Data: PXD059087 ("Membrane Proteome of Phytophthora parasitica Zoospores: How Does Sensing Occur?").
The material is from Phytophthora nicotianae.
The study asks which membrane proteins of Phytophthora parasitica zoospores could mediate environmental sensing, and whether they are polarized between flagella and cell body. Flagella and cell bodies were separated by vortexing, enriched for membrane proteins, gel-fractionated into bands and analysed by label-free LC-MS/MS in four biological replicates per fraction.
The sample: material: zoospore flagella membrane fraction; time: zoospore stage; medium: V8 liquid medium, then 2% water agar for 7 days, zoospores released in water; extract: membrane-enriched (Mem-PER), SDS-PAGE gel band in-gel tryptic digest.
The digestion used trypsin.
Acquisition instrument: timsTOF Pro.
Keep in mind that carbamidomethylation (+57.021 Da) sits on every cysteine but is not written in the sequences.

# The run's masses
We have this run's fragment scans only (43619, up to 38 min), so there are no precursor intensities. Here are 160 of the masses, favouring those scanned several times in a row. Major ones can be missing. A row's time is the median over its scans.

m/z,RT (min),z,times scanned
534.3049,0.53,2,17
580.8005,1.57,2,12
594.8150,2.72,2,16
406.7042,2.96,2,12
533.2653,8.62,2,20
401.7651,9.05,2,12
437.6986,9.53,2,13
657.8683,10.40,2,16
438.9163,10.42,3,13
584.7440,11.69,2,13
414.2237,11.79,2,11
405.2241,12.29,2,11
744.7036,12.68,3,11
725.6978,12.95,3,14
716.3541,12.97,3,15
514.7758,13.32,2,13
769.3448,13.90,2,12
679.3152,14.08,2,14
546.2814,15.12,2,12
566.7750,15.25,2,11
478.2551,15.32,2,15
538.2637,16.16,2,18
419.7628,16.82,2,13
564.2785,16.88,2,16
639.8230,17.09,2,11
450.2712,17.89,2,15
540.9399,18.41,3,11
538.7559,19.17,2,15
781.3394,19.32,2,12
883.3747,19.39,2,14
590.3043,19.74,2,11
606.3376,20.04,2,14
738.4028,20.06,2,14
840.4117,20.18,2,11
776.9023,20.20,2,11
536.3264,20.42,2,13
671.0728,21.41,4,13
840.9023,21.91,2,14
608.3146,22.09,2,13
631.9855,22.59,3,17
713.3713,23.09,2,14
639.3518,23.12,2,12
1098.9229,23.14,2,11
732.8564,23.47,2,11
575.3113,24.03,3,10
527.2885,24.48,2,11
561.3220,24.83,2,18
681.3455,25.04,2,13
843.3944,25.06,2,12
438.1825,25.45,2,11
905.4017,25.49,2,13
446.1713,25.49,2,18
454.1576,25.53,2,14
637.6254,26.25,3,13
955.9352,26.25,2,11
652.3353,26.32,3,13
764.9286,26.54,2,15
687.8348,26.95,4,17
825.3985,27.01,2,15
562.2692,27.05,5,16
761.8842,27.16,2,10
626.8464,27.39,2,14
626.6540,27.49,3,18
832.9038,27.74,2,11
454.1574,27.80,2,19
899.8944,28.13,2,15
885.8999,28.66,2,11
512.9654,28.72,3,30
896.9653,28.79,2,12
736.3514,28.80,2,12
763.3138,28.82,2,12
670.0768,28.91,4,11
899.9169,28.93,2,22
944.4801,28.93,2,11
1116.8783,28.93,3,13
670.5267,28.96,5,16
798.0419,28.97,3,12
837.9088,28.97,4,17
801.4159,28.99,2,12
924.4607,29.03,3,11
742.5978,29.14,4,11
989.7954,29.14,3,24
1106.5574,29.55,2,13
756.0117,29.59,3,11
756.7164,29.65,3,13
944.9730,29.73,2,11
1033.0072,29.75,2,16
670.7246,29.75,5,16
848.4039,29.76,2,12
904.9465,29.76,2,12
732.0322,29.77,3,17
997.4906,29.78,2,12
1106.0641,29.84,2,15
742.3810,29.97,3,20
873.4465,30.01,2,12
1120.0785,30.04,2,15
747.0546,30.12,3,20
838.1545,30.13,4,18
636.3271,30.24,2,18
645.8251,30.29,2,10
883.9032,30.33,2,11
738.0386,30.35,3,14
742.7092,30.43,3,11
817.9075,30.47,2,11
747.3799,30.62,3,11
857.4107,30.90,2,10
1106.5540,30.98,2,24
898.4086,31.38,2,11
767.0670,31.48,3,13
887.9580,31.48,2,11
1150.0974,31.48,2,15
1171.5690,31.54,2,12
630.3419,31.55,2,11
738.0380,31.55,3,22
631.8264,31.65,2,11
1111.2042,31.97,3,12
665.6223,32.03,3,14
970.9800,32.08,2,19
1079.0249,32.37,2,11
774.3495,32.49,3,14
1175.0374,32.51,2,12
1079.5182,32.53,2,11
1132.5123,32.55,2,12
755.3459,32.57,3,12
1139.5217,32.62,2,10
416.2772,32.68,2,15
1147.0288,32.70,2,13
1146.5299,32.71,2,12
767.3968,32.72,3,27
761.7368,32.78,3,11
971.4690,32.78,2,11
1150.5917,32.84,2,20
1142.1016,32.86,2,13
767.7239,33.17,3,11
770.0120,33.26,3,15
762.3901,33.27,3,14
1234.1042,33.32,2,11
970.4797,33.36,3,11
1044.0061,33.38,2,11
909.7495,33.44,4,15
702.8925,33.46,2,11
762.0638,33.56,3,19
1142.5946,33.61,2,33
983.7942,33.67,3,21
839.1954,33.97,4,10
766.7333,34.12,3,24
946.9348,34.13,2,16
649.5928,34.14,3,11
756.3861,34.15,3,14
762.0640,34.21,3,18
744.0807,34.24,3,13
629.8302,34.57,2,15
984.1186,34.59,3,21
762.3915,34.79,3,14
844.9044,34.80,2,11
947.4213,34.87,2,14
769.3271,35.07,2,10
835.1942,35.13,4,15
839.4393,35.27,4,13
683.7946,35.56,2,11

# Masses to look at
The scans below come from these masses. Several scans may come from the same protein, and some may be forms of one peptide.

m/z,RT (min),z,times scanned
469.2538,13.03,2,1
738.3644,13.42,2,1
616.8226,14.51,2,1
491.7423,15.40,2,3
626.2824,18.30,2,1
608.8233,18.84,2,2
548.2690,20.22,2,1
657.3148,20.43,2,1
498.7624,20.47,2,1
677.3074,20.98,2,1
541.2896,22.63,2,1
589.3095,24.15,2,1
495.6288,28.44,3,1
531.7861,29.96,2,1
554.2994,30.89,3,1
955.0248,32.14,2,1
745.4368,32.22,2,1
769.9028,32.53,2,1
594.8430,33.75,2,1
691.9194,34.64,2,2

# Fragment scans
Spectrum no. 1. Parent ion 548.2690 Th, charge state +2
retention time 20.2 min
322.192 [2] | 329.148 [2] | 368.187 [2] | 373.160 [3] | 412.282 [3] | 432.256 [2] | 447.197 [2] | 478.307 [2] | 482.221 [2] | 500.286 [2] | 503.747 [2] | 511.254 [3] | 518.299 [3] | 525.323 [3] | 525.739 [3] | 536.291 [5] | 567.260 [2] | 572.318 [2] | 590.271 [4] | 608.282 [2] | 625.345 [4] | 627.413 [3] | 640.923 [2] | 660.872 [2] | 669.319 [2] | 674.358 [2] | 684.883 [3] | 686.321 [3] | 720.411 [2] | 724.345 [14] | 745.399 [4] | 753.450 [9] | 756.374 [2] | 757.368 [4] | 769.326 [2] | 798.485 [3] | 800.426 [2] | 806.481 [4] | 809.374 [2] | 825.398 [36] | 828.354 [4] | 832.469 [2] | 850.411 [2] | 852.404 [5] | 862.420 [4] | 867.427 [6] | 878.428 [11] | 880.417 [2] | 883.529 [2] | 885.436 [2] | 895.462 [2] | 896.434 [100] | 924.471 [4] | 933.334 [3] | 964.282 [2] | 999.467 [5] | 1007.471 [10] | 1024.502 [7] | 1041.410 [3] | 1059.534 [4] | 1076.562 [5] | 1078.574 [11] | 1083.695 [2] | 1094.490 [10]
First choice: AQATGMDVFR (99%)
Fragment assignments: y2 322.192, y9-H2O^2+ 503.747, y4 536.291, y6 724.345, y7 825.398, y8-H2O 878.428, y8 896.434, y9-NH3 1007.471, y9 1024.502

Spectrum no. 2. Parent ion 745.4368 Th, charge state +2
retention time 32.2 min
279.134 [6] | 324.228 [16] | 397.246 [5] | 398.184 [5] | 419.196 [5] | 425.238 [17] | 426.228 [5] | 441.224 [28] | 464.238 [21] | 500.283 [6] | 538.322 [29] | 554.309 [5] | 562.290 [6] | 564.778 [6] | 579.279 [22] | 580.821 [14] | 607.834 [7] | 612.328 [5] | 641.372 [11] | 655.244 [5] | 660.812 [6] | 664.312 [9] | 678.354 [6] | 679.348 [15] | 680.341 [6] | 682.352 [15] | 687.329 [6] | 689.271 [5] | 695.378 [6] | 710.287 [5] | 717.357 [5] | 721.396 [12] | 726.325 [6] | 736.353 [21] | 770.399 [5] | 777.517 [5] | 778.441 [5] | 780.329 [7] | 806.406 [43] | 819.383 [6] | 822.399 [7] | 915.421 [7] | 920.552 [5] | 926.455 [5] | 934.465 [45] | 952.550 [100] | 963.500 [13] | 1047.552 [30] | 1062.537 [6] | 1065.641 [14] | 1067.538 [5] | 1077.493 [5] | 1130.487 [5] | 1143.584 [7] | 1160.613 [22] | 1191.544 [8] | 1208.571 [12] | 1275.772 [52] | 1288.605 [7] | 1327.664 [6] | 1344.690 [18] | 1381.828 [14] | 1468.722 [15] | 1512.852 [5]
First choice: VDPIIPTLAAPPASK (90%)
Fragment assignments: int. PII 324.228, a4 397.246, b4 425.238, b5 538.322, y7 641.372, b9 920.552, y10 952.550, y11 1065.641, y13 1275.772

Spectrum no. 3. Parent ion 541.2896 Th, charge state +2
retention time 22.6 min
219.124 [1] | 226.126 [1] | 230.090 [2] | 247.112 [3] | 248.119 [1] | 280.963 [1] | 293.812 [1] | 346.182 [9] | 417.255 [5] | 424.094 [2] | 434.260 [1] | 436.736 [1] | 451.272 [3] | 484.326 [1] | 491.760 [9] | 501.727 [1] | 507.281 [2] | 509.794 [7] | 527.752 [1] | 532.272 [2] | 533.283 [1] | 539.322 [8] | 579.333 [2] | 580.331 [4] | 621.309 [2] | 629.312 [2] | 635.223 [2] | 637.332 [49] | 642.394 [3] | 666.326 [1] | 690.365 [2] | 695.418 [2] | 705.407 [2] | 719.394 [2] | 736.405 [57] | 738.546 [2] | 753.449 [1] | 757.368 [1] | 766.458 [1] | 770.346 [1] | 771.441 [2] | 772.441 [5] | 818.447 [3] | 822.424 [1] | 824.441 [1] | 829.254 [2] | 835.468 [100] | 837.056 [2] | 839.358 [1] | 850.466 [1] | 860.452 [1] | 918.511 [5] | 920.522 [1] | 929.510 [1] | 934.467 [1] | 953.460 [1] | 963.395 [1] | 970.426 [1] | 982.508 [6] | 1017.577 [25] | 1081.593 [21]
First choice: VM(ox)VVGEYLR (99%)
Fragment assignments: b2 247.112, b3 346.182, y3 451.272, y8^2+ 491.760, y5 637.332, y6 736.405, y7-NH3 818.447, y7 835.468, y8-CH4SO 918.511, y8 982.508

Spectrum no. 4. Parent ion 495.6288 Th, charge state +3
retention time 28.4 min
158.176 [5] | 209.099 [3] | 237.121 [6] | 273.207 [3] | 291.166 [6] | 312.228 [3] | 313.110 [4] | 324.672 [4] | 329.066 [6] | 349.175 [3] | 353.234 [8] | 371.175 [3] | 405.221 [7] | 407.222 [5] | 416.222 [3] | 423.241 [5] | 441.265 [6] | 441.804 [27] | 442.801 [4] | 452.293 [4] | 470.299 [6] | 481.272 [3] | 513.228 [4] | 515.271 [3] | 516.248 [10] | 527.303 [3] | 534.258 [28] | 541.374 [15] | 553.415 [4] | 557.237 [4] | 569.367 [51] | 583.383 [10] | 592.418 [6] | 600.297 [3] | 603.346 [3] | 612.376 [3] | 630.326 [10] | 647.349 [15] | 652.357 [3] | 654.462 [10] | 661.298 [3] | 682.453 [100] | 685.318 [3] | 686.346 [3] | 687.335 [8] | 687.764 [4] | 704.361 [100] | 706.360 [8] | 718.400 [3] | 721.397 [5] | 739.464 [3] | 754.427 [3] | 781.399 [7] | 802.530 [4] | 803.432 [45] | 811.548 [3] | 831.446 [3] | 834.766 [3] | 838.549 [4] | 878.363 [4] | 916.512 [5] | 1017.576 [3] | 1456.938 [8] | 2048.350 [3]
First choice: KLEVVLVGLENSGK (99%)
Fragment assignments: y3 291.166, int. VVL 312.228, b4-H2O 452.293, b4 470.299, y5-H2O 516.248, y5 534.258, a5 541.374, b5 569.367, a6 654.462, b6 682.453, y7-H2O 686.346, y7-NH3 687.335, y7 704.361, y8 803.432, b8 838.549, y9 916.512

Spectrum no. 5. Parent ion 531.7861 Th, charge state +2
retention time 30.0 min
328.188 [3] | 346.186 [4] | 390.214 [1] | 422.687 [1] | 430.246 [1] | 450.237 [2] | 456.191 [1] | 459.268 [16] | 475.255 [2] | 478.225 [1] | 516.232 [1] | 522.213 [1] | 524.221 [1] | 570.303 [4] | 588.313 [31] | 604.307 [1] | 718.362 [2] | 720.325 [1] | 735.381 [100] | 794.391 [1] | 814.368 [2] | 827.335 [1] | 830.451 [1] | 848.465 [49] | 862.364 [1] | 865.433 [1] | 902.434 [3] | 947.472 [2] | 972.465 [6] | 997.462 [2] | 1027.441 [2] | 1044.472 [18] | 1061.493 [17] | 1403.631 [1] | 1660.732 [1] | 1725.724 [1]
First choice: DVIFELNGR (99%)
Fragment assignments: b3 328.188, y3 346.186, y4 459.268, b4 475.255, y5-H2O 570.303, y5 588.313, b5 604.307, y6-NH3 718.362, y6 735.381, y7-H2O 830.451, y7 848.465

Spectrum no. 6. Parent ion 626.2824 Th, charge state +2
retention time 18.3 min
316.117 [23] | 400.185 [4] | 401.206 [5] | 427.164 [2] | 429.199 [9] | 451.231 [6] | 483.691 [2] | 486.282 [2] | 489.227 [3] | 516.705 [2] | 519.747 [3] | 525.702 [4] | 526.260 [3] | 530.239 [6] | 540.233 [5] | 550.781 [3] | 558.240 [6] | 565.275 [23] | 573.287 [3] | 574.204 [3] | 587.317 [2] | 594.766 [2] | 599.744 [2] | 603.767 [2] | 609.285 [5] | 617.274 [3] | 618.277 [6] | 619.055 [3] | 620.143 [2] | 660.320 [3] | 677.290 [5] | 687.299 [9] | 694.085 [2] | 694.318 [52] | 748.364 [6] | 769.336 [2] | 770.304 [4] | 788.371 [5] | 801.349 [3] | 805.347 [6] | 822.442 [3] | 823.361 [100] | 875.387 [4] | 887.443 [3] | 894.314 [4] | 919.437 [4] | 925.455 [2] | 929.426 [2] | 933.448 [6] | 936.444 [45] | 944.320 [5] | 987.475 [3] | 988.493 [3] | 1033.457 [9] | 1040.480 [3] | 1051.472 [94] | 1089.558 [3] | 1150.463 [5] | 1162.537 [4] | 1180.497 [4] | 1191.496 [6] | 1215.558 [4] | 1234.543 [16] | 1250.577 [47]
First choice: AEDLEENFER (99%)
Fragment assignments: b3 316.117, a4 401.206, b4 429.199, y3 451.231, b5-H2O 540.233, b5 558.240, y4 565.275, prec-H2O^2+ 617.274, y5-NH3 677.290, y5 694.318, y6-H2O 805.347, y6 823.361, y7 936.444, y8-H2O 1033.457, y8 1051.472

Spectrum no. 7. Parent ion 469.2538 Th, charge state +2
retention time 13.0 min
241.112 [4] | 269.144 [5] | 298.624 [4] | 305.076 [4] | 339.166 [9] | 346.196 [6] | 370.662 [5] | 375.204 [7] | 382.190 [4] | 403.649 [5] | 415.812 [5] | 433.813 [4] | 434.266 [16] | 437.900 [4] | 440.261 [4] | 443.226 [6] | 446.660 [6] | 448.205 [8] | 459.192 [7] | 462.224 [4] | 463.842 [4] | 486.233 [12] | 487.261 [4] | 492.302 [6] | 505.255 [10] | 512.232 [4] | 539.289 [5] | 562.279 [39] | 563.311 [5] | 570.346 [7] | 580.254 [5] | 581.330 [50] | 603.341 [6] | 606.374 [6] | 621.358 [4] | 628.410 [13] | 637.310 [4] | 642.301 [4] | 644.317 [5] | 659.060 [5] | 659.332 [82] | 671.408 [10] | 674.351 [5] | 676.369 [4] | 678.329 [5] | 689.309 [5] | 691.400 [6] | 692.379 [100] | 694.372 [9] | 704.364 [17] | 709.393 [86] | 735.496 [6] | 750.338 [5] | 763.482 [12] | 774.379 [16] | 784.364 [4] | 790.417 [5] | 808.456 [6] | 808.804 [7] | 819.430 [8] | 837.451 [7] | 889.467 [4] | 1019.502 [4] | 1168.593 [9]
First choice: EVQFVTSK (98%)
Fragment assignments: b3-H2O 339.166, y6-H2O^2+ 346.196, int. VQF 375.204, y4 434.266, b4-H2O 486.233, y5-H2O 563.311, y5 581.330, a6 676.369, b6 704.364, y6 709.393, b7-NH3 774.379, y7 808.456

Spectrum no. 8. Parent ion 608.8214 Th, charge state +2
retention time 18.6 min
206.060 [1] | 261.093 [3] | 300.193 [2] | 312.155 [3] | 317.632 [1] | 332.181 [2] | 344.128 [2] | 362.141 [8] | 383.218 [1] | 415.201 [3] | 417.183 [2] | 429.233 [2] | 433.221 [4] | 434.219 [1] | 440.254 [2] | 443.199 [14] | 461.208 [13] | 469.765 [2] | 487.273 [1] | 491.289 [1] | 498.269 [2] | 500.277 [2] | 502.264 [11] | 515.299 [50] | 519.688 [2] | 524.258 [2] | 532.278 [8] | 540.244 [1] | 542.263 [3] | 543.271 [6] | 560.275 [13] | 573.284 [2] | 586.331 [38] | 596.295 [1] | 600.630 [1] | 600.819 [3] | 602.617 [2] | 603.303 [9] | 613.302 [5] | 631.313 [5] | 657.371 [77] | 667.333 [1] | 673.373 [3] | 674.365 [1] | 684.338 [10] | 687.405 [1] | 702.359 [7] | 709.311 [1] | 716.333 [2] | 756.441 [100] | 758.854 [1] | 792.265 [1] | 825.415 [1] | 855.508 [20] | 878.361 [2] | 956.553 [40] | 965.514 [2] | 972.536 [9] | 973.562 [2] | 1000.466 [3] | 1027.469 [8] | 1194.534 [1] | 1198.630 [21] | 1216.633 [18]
First choice: METVVAAPVSGR (99%)
Fragment assignments: b2 261.093, int. TVV 300.193, b3-H2O 344.128, b3 362.141, int. ETVV 429.233, b4-H2O 443.199, b4 461.208, y5-NH3 498.269, y5 515.299, b5-H2O 542.263, b5 560.275, y6 586.331, b6-H2O 613.302, b6 631.313, y7 657.371, b7-H2O 684.338, b7 702.359, y8 756.441, y9 855.508, y10 956.553, prec 1216.633

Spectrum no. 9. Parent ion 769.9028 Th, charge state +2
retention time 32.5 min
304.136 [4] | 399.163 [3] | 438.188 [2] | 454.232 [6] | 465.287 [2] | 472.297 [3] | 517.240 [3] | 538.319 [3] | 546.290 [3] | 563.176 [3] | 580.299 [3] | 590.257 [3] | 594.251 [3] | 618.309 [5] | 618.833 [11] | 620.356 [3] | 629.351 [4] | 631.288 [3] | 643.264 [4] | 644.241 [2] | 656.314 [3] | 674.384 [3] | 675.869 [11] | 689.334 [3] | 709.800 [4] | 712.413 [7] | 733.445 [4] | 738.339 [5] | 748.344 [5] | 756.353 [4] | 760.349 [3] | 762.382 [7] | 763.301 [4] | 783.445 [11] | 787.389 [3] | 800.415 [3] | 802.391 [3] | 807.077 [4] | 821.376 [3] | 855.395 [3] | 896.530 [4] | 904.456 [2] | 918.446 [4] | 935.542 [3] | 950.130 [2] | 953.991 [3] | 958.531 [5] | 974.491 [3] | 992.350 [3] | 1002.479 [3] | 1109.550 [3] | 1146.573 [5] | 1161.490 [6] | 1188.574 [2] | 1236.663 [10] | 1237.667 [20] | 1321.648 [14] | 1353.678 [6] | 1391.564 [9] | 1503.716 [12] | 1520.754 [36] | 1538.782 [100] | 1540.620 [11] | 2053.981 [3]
First choice: TSNPDQIAFVTAFK (90%)
Fragment assignments: y11^2+ 618.833, b6 643.264, y12^2+ 675.869, y6 712.413, b7-H2O 738.339, b7 756.353, y7 783.445, y8 896.530, y11 1236.663, prec 1538.782

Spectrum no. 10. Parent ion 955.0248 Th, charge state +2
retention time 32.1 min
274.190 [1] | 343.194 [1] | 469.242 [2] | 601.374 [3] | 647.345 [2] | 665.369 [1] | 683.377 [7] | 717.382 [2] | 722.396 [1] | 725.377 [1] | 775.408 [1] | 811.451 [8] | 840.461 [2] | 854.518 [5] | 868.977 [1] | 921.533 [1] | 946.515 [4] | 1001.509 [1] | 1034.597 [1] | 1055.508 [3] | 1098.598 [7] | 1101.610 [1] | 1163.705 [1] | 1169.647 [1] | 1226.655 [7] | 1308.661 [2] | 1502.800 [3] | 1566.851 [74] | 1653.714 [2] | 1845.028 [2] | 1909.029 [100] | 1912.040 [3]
First choice: ATGLPGSVGAPM(ox)PGVVLDVR (90%)
Fragment assignments: y2 274.190, b4 343.194, int. PGSVGA 469.242, y5 601.374, b8-H2O 665.369, b8 683.377, b9-H2O 722.396, y16-NH3^2+ 775.408, b10 811.451, y17^2+ 840.461, y8 854.518, y18^2+ 868.977, prec-NH3^2+ 946.515, b12 1055.508, y10 1098.598, y11 1169.647, y12 1226.655, b15 1308.661, b17-H2O 1502.800, y16 1566.851, prec 1909.029

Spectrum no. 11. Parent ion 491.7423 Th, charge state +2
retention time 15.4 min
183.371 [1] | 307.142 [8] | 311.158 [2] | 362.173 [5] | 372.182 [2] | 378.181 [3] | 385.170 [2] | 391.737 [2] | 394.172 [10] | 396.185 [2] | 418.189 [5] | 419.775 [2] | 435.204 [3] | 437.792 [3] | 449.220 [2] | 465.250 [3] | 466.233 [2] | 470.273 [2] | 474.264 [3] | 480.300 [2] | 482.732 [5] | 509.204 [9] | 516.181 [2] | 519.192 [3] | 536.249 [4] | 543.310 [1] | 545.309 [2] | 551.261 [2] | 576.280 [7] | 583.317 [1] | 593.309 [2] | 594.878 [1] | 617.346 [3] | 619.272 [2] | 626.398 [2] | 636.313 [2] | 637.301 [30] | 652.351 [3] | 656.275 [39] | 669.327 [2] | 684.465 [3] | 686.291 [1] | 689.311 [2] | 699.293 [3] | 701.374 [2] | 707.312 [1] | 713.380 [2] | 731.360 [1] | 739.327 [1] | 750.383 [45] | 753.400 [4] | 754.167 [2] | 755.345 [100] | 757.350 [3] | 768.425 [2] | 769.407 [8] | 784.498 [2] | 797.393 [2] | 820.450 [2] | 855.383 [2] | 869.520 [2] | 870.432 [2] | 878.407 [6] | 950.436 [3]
First choice: NIVFDSCK (95%)
Fragment assignments: y2 307.142, int. VFD 362.173, y3 394.172, b4 474.264, prec-H2O^2+ 482.732, y4 509.204, y5 656.275, y6 755.345

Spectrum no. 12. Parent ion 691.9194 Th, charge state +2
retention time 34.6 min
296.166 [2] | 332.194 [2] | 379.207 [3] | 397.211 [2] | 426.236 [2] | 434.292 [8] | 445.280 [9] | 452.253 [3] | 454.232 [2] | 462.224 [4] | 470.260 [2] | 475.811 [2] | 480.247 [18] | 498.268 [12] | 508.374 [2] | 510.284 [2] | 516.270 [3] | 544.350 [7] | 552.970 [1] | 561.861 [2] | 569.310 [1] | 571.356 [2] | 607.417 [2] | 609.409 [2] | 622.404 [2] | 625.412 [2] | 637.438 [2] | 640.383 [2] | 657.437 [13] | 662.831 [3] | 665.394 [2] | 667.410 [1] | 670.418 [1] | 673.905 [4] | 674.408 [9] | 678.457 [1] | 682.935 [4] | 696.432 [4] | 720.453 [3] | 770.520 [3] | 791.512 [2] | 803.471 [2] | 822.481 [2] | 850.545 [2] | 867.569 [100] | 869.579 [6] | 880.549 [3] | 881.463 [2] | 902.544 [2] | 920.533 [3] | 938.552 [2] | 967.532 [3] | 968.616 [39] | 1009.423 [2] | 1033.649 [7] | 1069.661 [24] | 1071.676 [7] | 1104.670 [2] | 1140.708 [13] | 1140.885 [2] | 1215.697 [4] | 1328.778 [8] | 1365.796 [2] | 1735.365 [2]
First choice: ELATTPLLVLANK (99%)
Fragment assignments: b3-H2O 296.166, y3 332.194, b4-H2O 397.211, y8^2+ 434.292, y4 445.280, y9-H2O^2+ 475.811, b5-H2O 498.268, b5 516.270, y5 544.350, y11-H2O^2+ 561.861, y6 657.437, y7 770.520, y8-NH3 850.545, y8 867.569, b9-H2O 920.533, b9 938.552, y9 968.616, b10-H2O 1033.649, y10 1069.661, b11-H2O 1104.670, y11 1140.708

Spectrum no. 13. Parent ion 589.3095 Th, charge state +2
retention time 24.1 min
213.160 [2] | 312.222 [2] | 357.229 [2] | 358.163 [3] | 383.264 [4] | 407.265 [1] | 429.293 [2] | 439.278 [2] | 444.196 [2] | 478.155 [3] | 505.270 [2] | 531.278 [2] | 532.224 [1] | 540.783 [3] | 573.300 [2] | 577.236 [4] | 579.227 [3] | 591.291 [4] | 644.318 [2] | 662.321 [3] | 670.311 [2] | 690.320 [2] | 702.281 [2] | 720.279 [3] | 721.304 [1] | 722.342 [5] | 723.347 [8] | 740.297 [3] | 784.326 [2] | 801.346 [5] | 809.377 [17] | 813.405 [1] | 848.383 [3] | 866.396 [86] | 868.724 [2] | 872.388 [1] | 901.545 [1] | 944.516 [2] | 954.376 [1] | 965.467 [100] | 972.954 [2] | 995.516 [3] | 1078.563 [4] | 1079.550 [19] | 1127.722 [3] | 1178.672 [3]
First choice: VLVGSMSDLEK (99%)
Fragment assignments: b2 213.160, int. DLE 358.163, y5 591.291, y6 722.342, y7 809.377, y8-H2O 848.383, y8 866.396, y9 965.467, y10 1078.563

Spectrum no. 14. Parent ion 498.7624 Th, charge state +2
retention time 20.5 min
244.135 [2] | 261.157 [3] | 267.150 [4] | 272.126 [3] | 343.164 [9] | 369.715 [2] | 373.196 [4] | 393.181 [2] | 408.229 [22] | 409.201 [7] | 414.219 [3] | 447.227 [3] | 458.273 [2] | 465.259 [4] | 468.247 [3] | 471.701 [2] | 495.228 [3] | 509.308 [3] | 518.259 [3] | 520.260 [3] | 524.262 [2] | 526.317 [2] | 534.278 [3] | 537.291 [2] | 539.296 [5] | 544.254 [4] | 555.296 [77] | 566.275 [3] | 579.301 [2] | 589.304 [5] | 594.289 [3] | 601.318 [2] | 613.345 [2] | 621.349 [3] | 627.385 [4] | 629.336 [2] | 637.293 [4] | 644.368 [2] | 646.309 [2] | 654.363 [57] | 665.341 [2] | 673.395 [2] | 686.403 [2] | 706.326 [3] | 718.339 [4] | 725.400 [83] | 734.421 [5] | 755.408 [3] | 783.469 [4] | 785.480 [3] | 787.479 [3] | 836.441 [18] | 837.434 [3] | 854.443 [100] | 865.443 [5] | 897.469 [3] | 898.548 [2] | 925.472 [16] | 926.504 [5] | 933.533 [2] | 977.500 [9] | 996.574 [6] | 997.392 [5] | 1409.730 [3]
First choice: AAEAVFFNK (99%)
Fragment assignments: a3 244.135, y2 261.157, b3 272.126, b4 343.164, y3 408.229, int. EAVF 447.227, y4 555.296, b6 589.304, y5 654.363, y6 725.400, y7-H2O 836.441, y7 854.443, y8 925.472

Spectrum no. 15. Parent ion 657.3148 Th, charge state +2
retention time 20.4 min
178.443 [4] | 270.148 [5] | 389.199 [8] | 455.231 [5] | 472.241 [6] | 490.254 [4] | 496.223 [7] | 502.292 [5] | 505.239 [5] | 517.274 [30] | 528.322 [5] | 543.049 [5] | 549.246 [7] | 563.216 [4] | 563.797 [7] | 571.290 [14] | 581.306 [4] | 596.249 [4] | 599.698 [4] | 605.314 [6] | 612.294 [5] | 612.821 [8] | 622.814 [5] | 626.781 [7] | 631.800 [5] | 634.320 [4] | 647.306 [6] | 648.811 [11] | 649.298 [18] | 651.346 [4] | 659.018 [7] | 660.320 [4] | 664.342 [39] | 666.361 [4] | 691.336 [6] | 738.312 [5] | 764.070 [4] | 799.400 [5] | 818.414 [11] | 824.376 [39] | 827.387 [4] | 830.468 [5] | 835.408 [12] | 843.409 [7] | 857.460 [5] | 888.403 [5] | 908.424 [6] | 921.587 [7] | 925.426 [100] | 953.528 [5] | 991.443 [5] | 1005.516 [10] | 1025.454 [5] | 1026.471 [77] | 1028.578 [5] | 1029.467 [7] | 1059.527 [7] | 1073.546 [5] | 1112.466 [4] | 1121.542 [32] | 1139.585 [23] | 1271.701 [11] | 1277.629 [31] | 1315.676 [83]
First choice: SSLTTCFVENR (99%)
Fragment assignments: b3-H2O 270.148, b4 389.199, b5-H2O 472.241, b5 490.254, y4 517.274, y5-NH3 647.306, prec-NH3^2+ 648.811, y5 664.342, y6 824.376, y7 925.426, b9 1025.454, y8 1026.471, y9-H2O 1121.542

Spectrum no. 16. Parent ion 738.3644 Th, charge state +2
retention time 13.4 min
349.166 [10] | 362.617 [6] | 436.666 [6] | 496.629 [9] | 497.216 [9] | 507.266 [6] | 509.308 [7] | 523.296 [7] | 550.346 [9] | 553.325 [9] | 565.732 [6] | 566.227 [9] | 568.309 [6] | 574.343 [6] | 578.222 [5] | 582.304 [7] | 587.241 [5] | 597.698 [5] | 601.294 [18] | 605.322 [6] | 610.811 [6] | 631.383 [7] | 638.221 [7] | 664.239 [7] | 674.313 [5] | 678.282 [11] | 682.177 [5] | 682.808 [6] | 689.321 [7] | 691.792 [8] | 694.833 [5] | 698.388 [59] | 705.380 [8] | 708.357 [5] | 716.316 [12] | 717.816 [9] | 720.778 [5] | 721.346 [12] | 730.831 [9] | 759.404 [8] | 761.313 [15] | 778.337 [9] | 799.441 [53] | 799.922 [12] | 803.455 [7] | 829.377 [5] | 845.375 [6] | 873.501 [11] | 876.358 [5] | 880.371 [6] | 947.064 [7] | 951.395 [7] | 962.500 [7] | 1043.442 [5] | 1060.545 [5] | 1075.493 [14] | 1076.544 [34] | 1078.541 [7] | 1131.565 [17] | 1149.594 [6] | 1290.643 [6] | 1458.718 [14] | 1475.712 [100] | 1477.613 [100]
First choice: GGDVANYTPGAASPAK (90%)
Fragment assignments: y8 698.388, b8-NH3 761.313, b8 778.337, y9 799.441, y10 962.500, y11 1076.544, prec 1475.712

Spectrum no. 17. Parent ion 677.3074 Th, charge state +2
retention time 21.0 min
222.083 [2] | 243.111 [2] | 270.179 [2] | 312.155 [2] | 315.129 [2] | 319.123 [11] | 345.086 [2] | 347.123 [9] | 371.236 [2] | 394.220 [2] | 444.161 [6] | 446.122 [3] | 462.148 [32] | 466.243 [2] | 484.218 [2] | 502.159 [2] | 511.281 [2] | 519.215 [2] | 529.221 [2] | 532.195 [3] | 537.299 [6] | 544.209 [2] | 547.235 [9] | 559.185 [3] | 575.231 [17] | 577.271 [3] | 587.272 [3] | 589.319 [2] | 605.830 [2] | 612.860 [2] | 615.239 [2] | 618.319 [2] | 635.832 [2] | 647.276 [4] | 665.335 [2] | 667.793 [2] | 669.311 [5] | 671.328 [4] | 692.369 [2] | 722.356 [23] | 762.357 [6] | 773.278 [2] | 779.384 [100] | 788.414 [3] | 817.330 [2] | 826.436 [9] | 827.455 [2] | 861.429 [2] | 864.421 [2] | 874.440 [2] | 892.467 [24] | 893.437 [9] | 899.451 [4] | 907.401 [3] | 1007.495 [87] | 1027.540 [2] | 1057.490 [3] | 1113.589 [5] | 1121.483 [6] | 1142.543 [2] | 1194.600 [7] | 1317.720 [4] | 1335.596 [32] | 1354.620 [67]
First choice: CWDIGGQAQYR (99%)
Fragment assignments: int. GGQ 243.111, a2 319.123, b2 347.123, b3 462.148, y3 466.243, a4 547.235, b4 575.231, y5 665.335, y6 722.356, y7-NH3 762.357, y7 779.384, b7 817.330, y8 892.467, y9 1007.495

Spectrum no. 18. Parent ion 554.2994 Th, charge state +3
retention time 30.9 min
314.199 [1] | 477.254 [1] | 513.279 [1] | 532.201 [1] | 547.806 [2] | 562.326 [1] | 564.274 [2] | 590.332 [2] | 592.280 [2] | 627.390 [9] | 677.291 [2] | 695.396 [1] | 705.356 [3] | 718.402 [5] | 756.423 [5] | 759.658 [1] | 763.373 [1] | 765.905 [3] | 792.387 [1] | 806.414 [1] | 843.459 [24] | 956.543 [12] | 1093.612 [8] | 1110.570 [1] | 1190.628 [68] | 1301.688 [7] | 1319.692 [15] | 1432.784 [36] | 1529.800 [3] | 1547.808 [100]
First choice: IDLEPHISEPELIR (99%)
Fragment assignments: y5^2+ 314.199, y5 627.390, b6 705.356, y6 756.423, y13-NH3^2+ 765.905, y7 843.459, y8 956.543, y9 1093.612, y11-H2O 1301.688, y11 1319.692, y12 1432.784, y13-H2O 1529.800, y13 1547.808

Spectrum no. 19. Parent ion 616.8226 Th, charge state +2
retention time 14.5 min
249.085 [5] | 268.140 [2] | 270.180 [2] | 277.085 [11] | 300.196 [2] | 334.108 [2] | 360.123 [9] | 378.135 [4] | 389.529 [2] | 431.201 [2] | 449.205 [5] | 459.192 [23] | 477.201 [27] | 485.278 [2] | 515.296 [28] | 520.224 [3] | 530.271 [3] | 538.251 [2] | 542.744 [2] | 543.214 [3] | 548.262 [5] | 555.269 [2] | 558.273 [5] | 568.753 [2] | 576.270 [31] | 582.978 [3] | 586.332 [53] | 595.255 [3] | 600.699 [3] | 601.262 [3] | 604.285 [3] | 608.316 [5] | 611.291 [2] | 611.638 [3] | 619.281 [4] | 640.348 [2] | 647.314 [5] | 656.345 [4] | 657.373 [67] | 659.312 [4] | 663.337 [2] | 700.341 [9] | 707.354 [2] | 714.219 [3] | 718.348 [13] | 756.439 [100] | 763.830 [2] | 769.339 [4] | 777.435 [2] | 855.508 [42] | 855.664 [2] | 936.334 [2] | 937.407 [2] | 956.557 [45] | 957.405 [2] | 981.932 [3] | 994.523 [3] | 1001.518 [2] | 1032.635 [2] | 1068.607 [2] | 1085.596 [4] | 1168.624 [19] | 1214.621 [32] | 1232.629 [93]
Compared with scan 8, the neutral mass is about 16.00 Da heavier. Shared peaks include that scan's y5, y6, y7, y8, y9 and y10. Moved by the same mass: that scan's b3 to 378.135, b4 to 477.201, b5 to 576.270, b6 to 647.314, b7 to 718.348.
First choice: M(ox)ETVVAAPVSGR (99%)
Fragment assignments: int. VVA 270.180, b2 277.085, b3-H2O 360.123, b3 378.135, a4 449.205, b4-H2O 459.192, b4 477.201, y5 515.296, b5 576.270, y6 586.332, y7-NH3 640.348, b6 647.314, y7 657.373, b7-H2O 700.341, b7 718.348, y8 756.439, y9 855.508, y10 956.557, b11-CH4SO 994.523, y11 1085.596, prec 1232.629

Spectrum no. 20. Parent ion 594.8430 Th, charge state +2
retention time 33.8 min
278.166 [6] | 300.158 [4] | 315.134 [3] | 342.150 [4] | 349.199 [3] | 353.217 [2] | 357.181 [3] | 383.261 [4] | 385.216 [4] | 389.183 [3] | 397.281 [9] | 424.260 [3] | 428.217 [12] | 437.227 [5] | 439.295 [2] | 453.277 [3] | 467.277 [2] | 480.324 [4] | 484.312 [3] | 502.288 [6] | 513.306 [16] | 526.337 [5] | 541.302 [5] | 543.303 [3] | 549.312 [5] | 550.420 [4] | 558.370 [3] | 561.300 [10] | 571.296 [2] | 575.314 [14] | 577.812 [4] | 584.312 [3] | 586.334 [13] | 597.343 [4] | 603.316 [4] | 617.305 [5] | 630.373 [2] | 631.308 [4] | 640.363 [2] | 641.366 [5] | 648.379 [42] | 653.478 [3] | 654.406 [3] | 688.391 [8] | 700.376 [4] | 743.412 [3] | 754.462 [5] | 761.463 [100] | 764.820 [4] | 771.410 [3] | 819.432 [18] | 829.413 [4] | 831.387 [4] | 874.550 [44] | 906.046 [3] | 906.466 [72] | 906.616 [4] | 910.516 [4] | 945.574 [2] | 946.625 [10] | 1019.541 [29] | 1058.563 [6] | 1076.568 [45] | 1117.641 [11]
First choice: AGDALLVLSAMK (99%)
Fragment assignments: int. DAL 300.158, b4 315.134, y3 349.199, int. GDAL 357.181, int. ALLV 397.281, b5 428.217, a6 513.306, b6 541.302, y5 549.312, prec-NH3^2+ 586.334, y6-H2O 630.373, b7 640.363, y6 648.379, y7 761.463, y8 874.550, y9 945.574, y11 1117.641
Looks chimeric with: IGLSMILDAEK, charge 2, m/z 595.33; its peaks: y6 688.391, y7 819.432, y8 906.466, y10 1076.568

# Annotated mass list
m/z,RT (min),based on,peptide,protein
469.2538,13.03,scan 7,EVQFVTSK,Adenylyl cyclase-associated protein (A0A0W8CNK9)
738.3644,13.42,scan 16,GGDVANYTPGAASPAK,Adenylyl cyclase-associated protein (A0A0W8CNK9)
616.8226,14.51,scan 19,M(ox)ETVVAAPVSGR,pyruvate carboxylase (W2LXQ7)
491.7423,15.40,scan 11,NIVFDSCK,Adenylyl cyclase-associated protein (A0A0W8CNK9)
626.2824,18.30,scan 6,AEDLEENFER,pyruvate carboxylase (W2LXQ7)
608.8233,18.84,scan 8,METVVAAPVSGR,pyruvate carboxylase (W2LXQ7)
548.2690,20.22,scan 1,AQATGMDVFR,pyruvate carboxylase (W2LXQ7)
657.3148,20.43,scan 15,SSLTTCFVENR,GTP-binding protein Rheb (W2P5Q2)
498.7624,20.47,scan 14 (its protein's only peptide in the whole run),AAEAVFFNK,Uncharacterized protein (A0A0W8BY17) (rests on one peptide)
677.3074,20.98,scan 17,CWDIGGQAQYR,ADP-ribosylation factor protein 8 (W2IPI8)
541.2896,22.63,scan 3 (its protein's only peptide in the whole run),VM(ox)VVGEYLR,HECT-type E3 ubiquitin transferase (W2IPE2) (rests on one peptide)
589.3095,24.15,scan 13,VLVGSMSDLEK,GTP-binding protein Rheb (W2P5Q2)
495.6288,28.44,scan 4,KLEVVLVGLENSGK,ADP-ribosylation factor protein 8 (W2IPI8)
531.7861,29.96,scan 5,DVIFELNGR,pyruvate carboxylase (W2LXQ7)
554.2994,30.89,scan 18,IDLEPHISEPELIR,ADP-ribosylation factor protein 8 (W2IPI8)
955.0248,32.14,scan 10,ATGLPGSVGAPM(ox)PGVVLDVR,pyruvate carboxylase (W2LXQ7)
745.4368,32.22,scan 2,VDPIIPTLAAPPASK,pyruvate carboxylase (W2LXQ7)
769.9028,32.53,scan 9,TSNPDQIAFVTAFK,a variant or close relative of Adenylyl cyclase-associated protein (A0A0W8CNK9)
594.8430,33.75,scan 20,AGDALLVLSAMK,pyruvate carboxylase (W2LXQ7)
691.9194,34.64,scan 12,ELATTPLLVLANK,ADP-ribosylation factor protein 8 (W2IPI8)

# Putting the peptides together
- Scans 1, 2, 5, 6, 8, 10, 19 and 20: 7 peptides of pyruvate carboxylase (L917_01287, W2LXQ7). These scans cover residues 245-254, 561-575, 704-713, 1119-1127, 1148-1167 and 1176-1199 of its 1228 residues.
- Scans 4, 12, 17 and 18: 4 peptides of ADP-ribosylation factor protein 8 (AM587_10013120, W2IPI8). These scans cover residues 16-29, 64-74 and 114-140 of its 179 residues.
- Scans 7, 9, 11 and 16: 4 peptides of Adenylyl cyclase-associated protein (AM587_10001913, A0A0W8CNK9) or of its close relatives.
- Scans 13 and 15: 2 peptides of GTP-binding protein Rheb (AM587_10002013, W2P5Q2). These scans cover residues 20-30 and 114-124 of its 184 residues.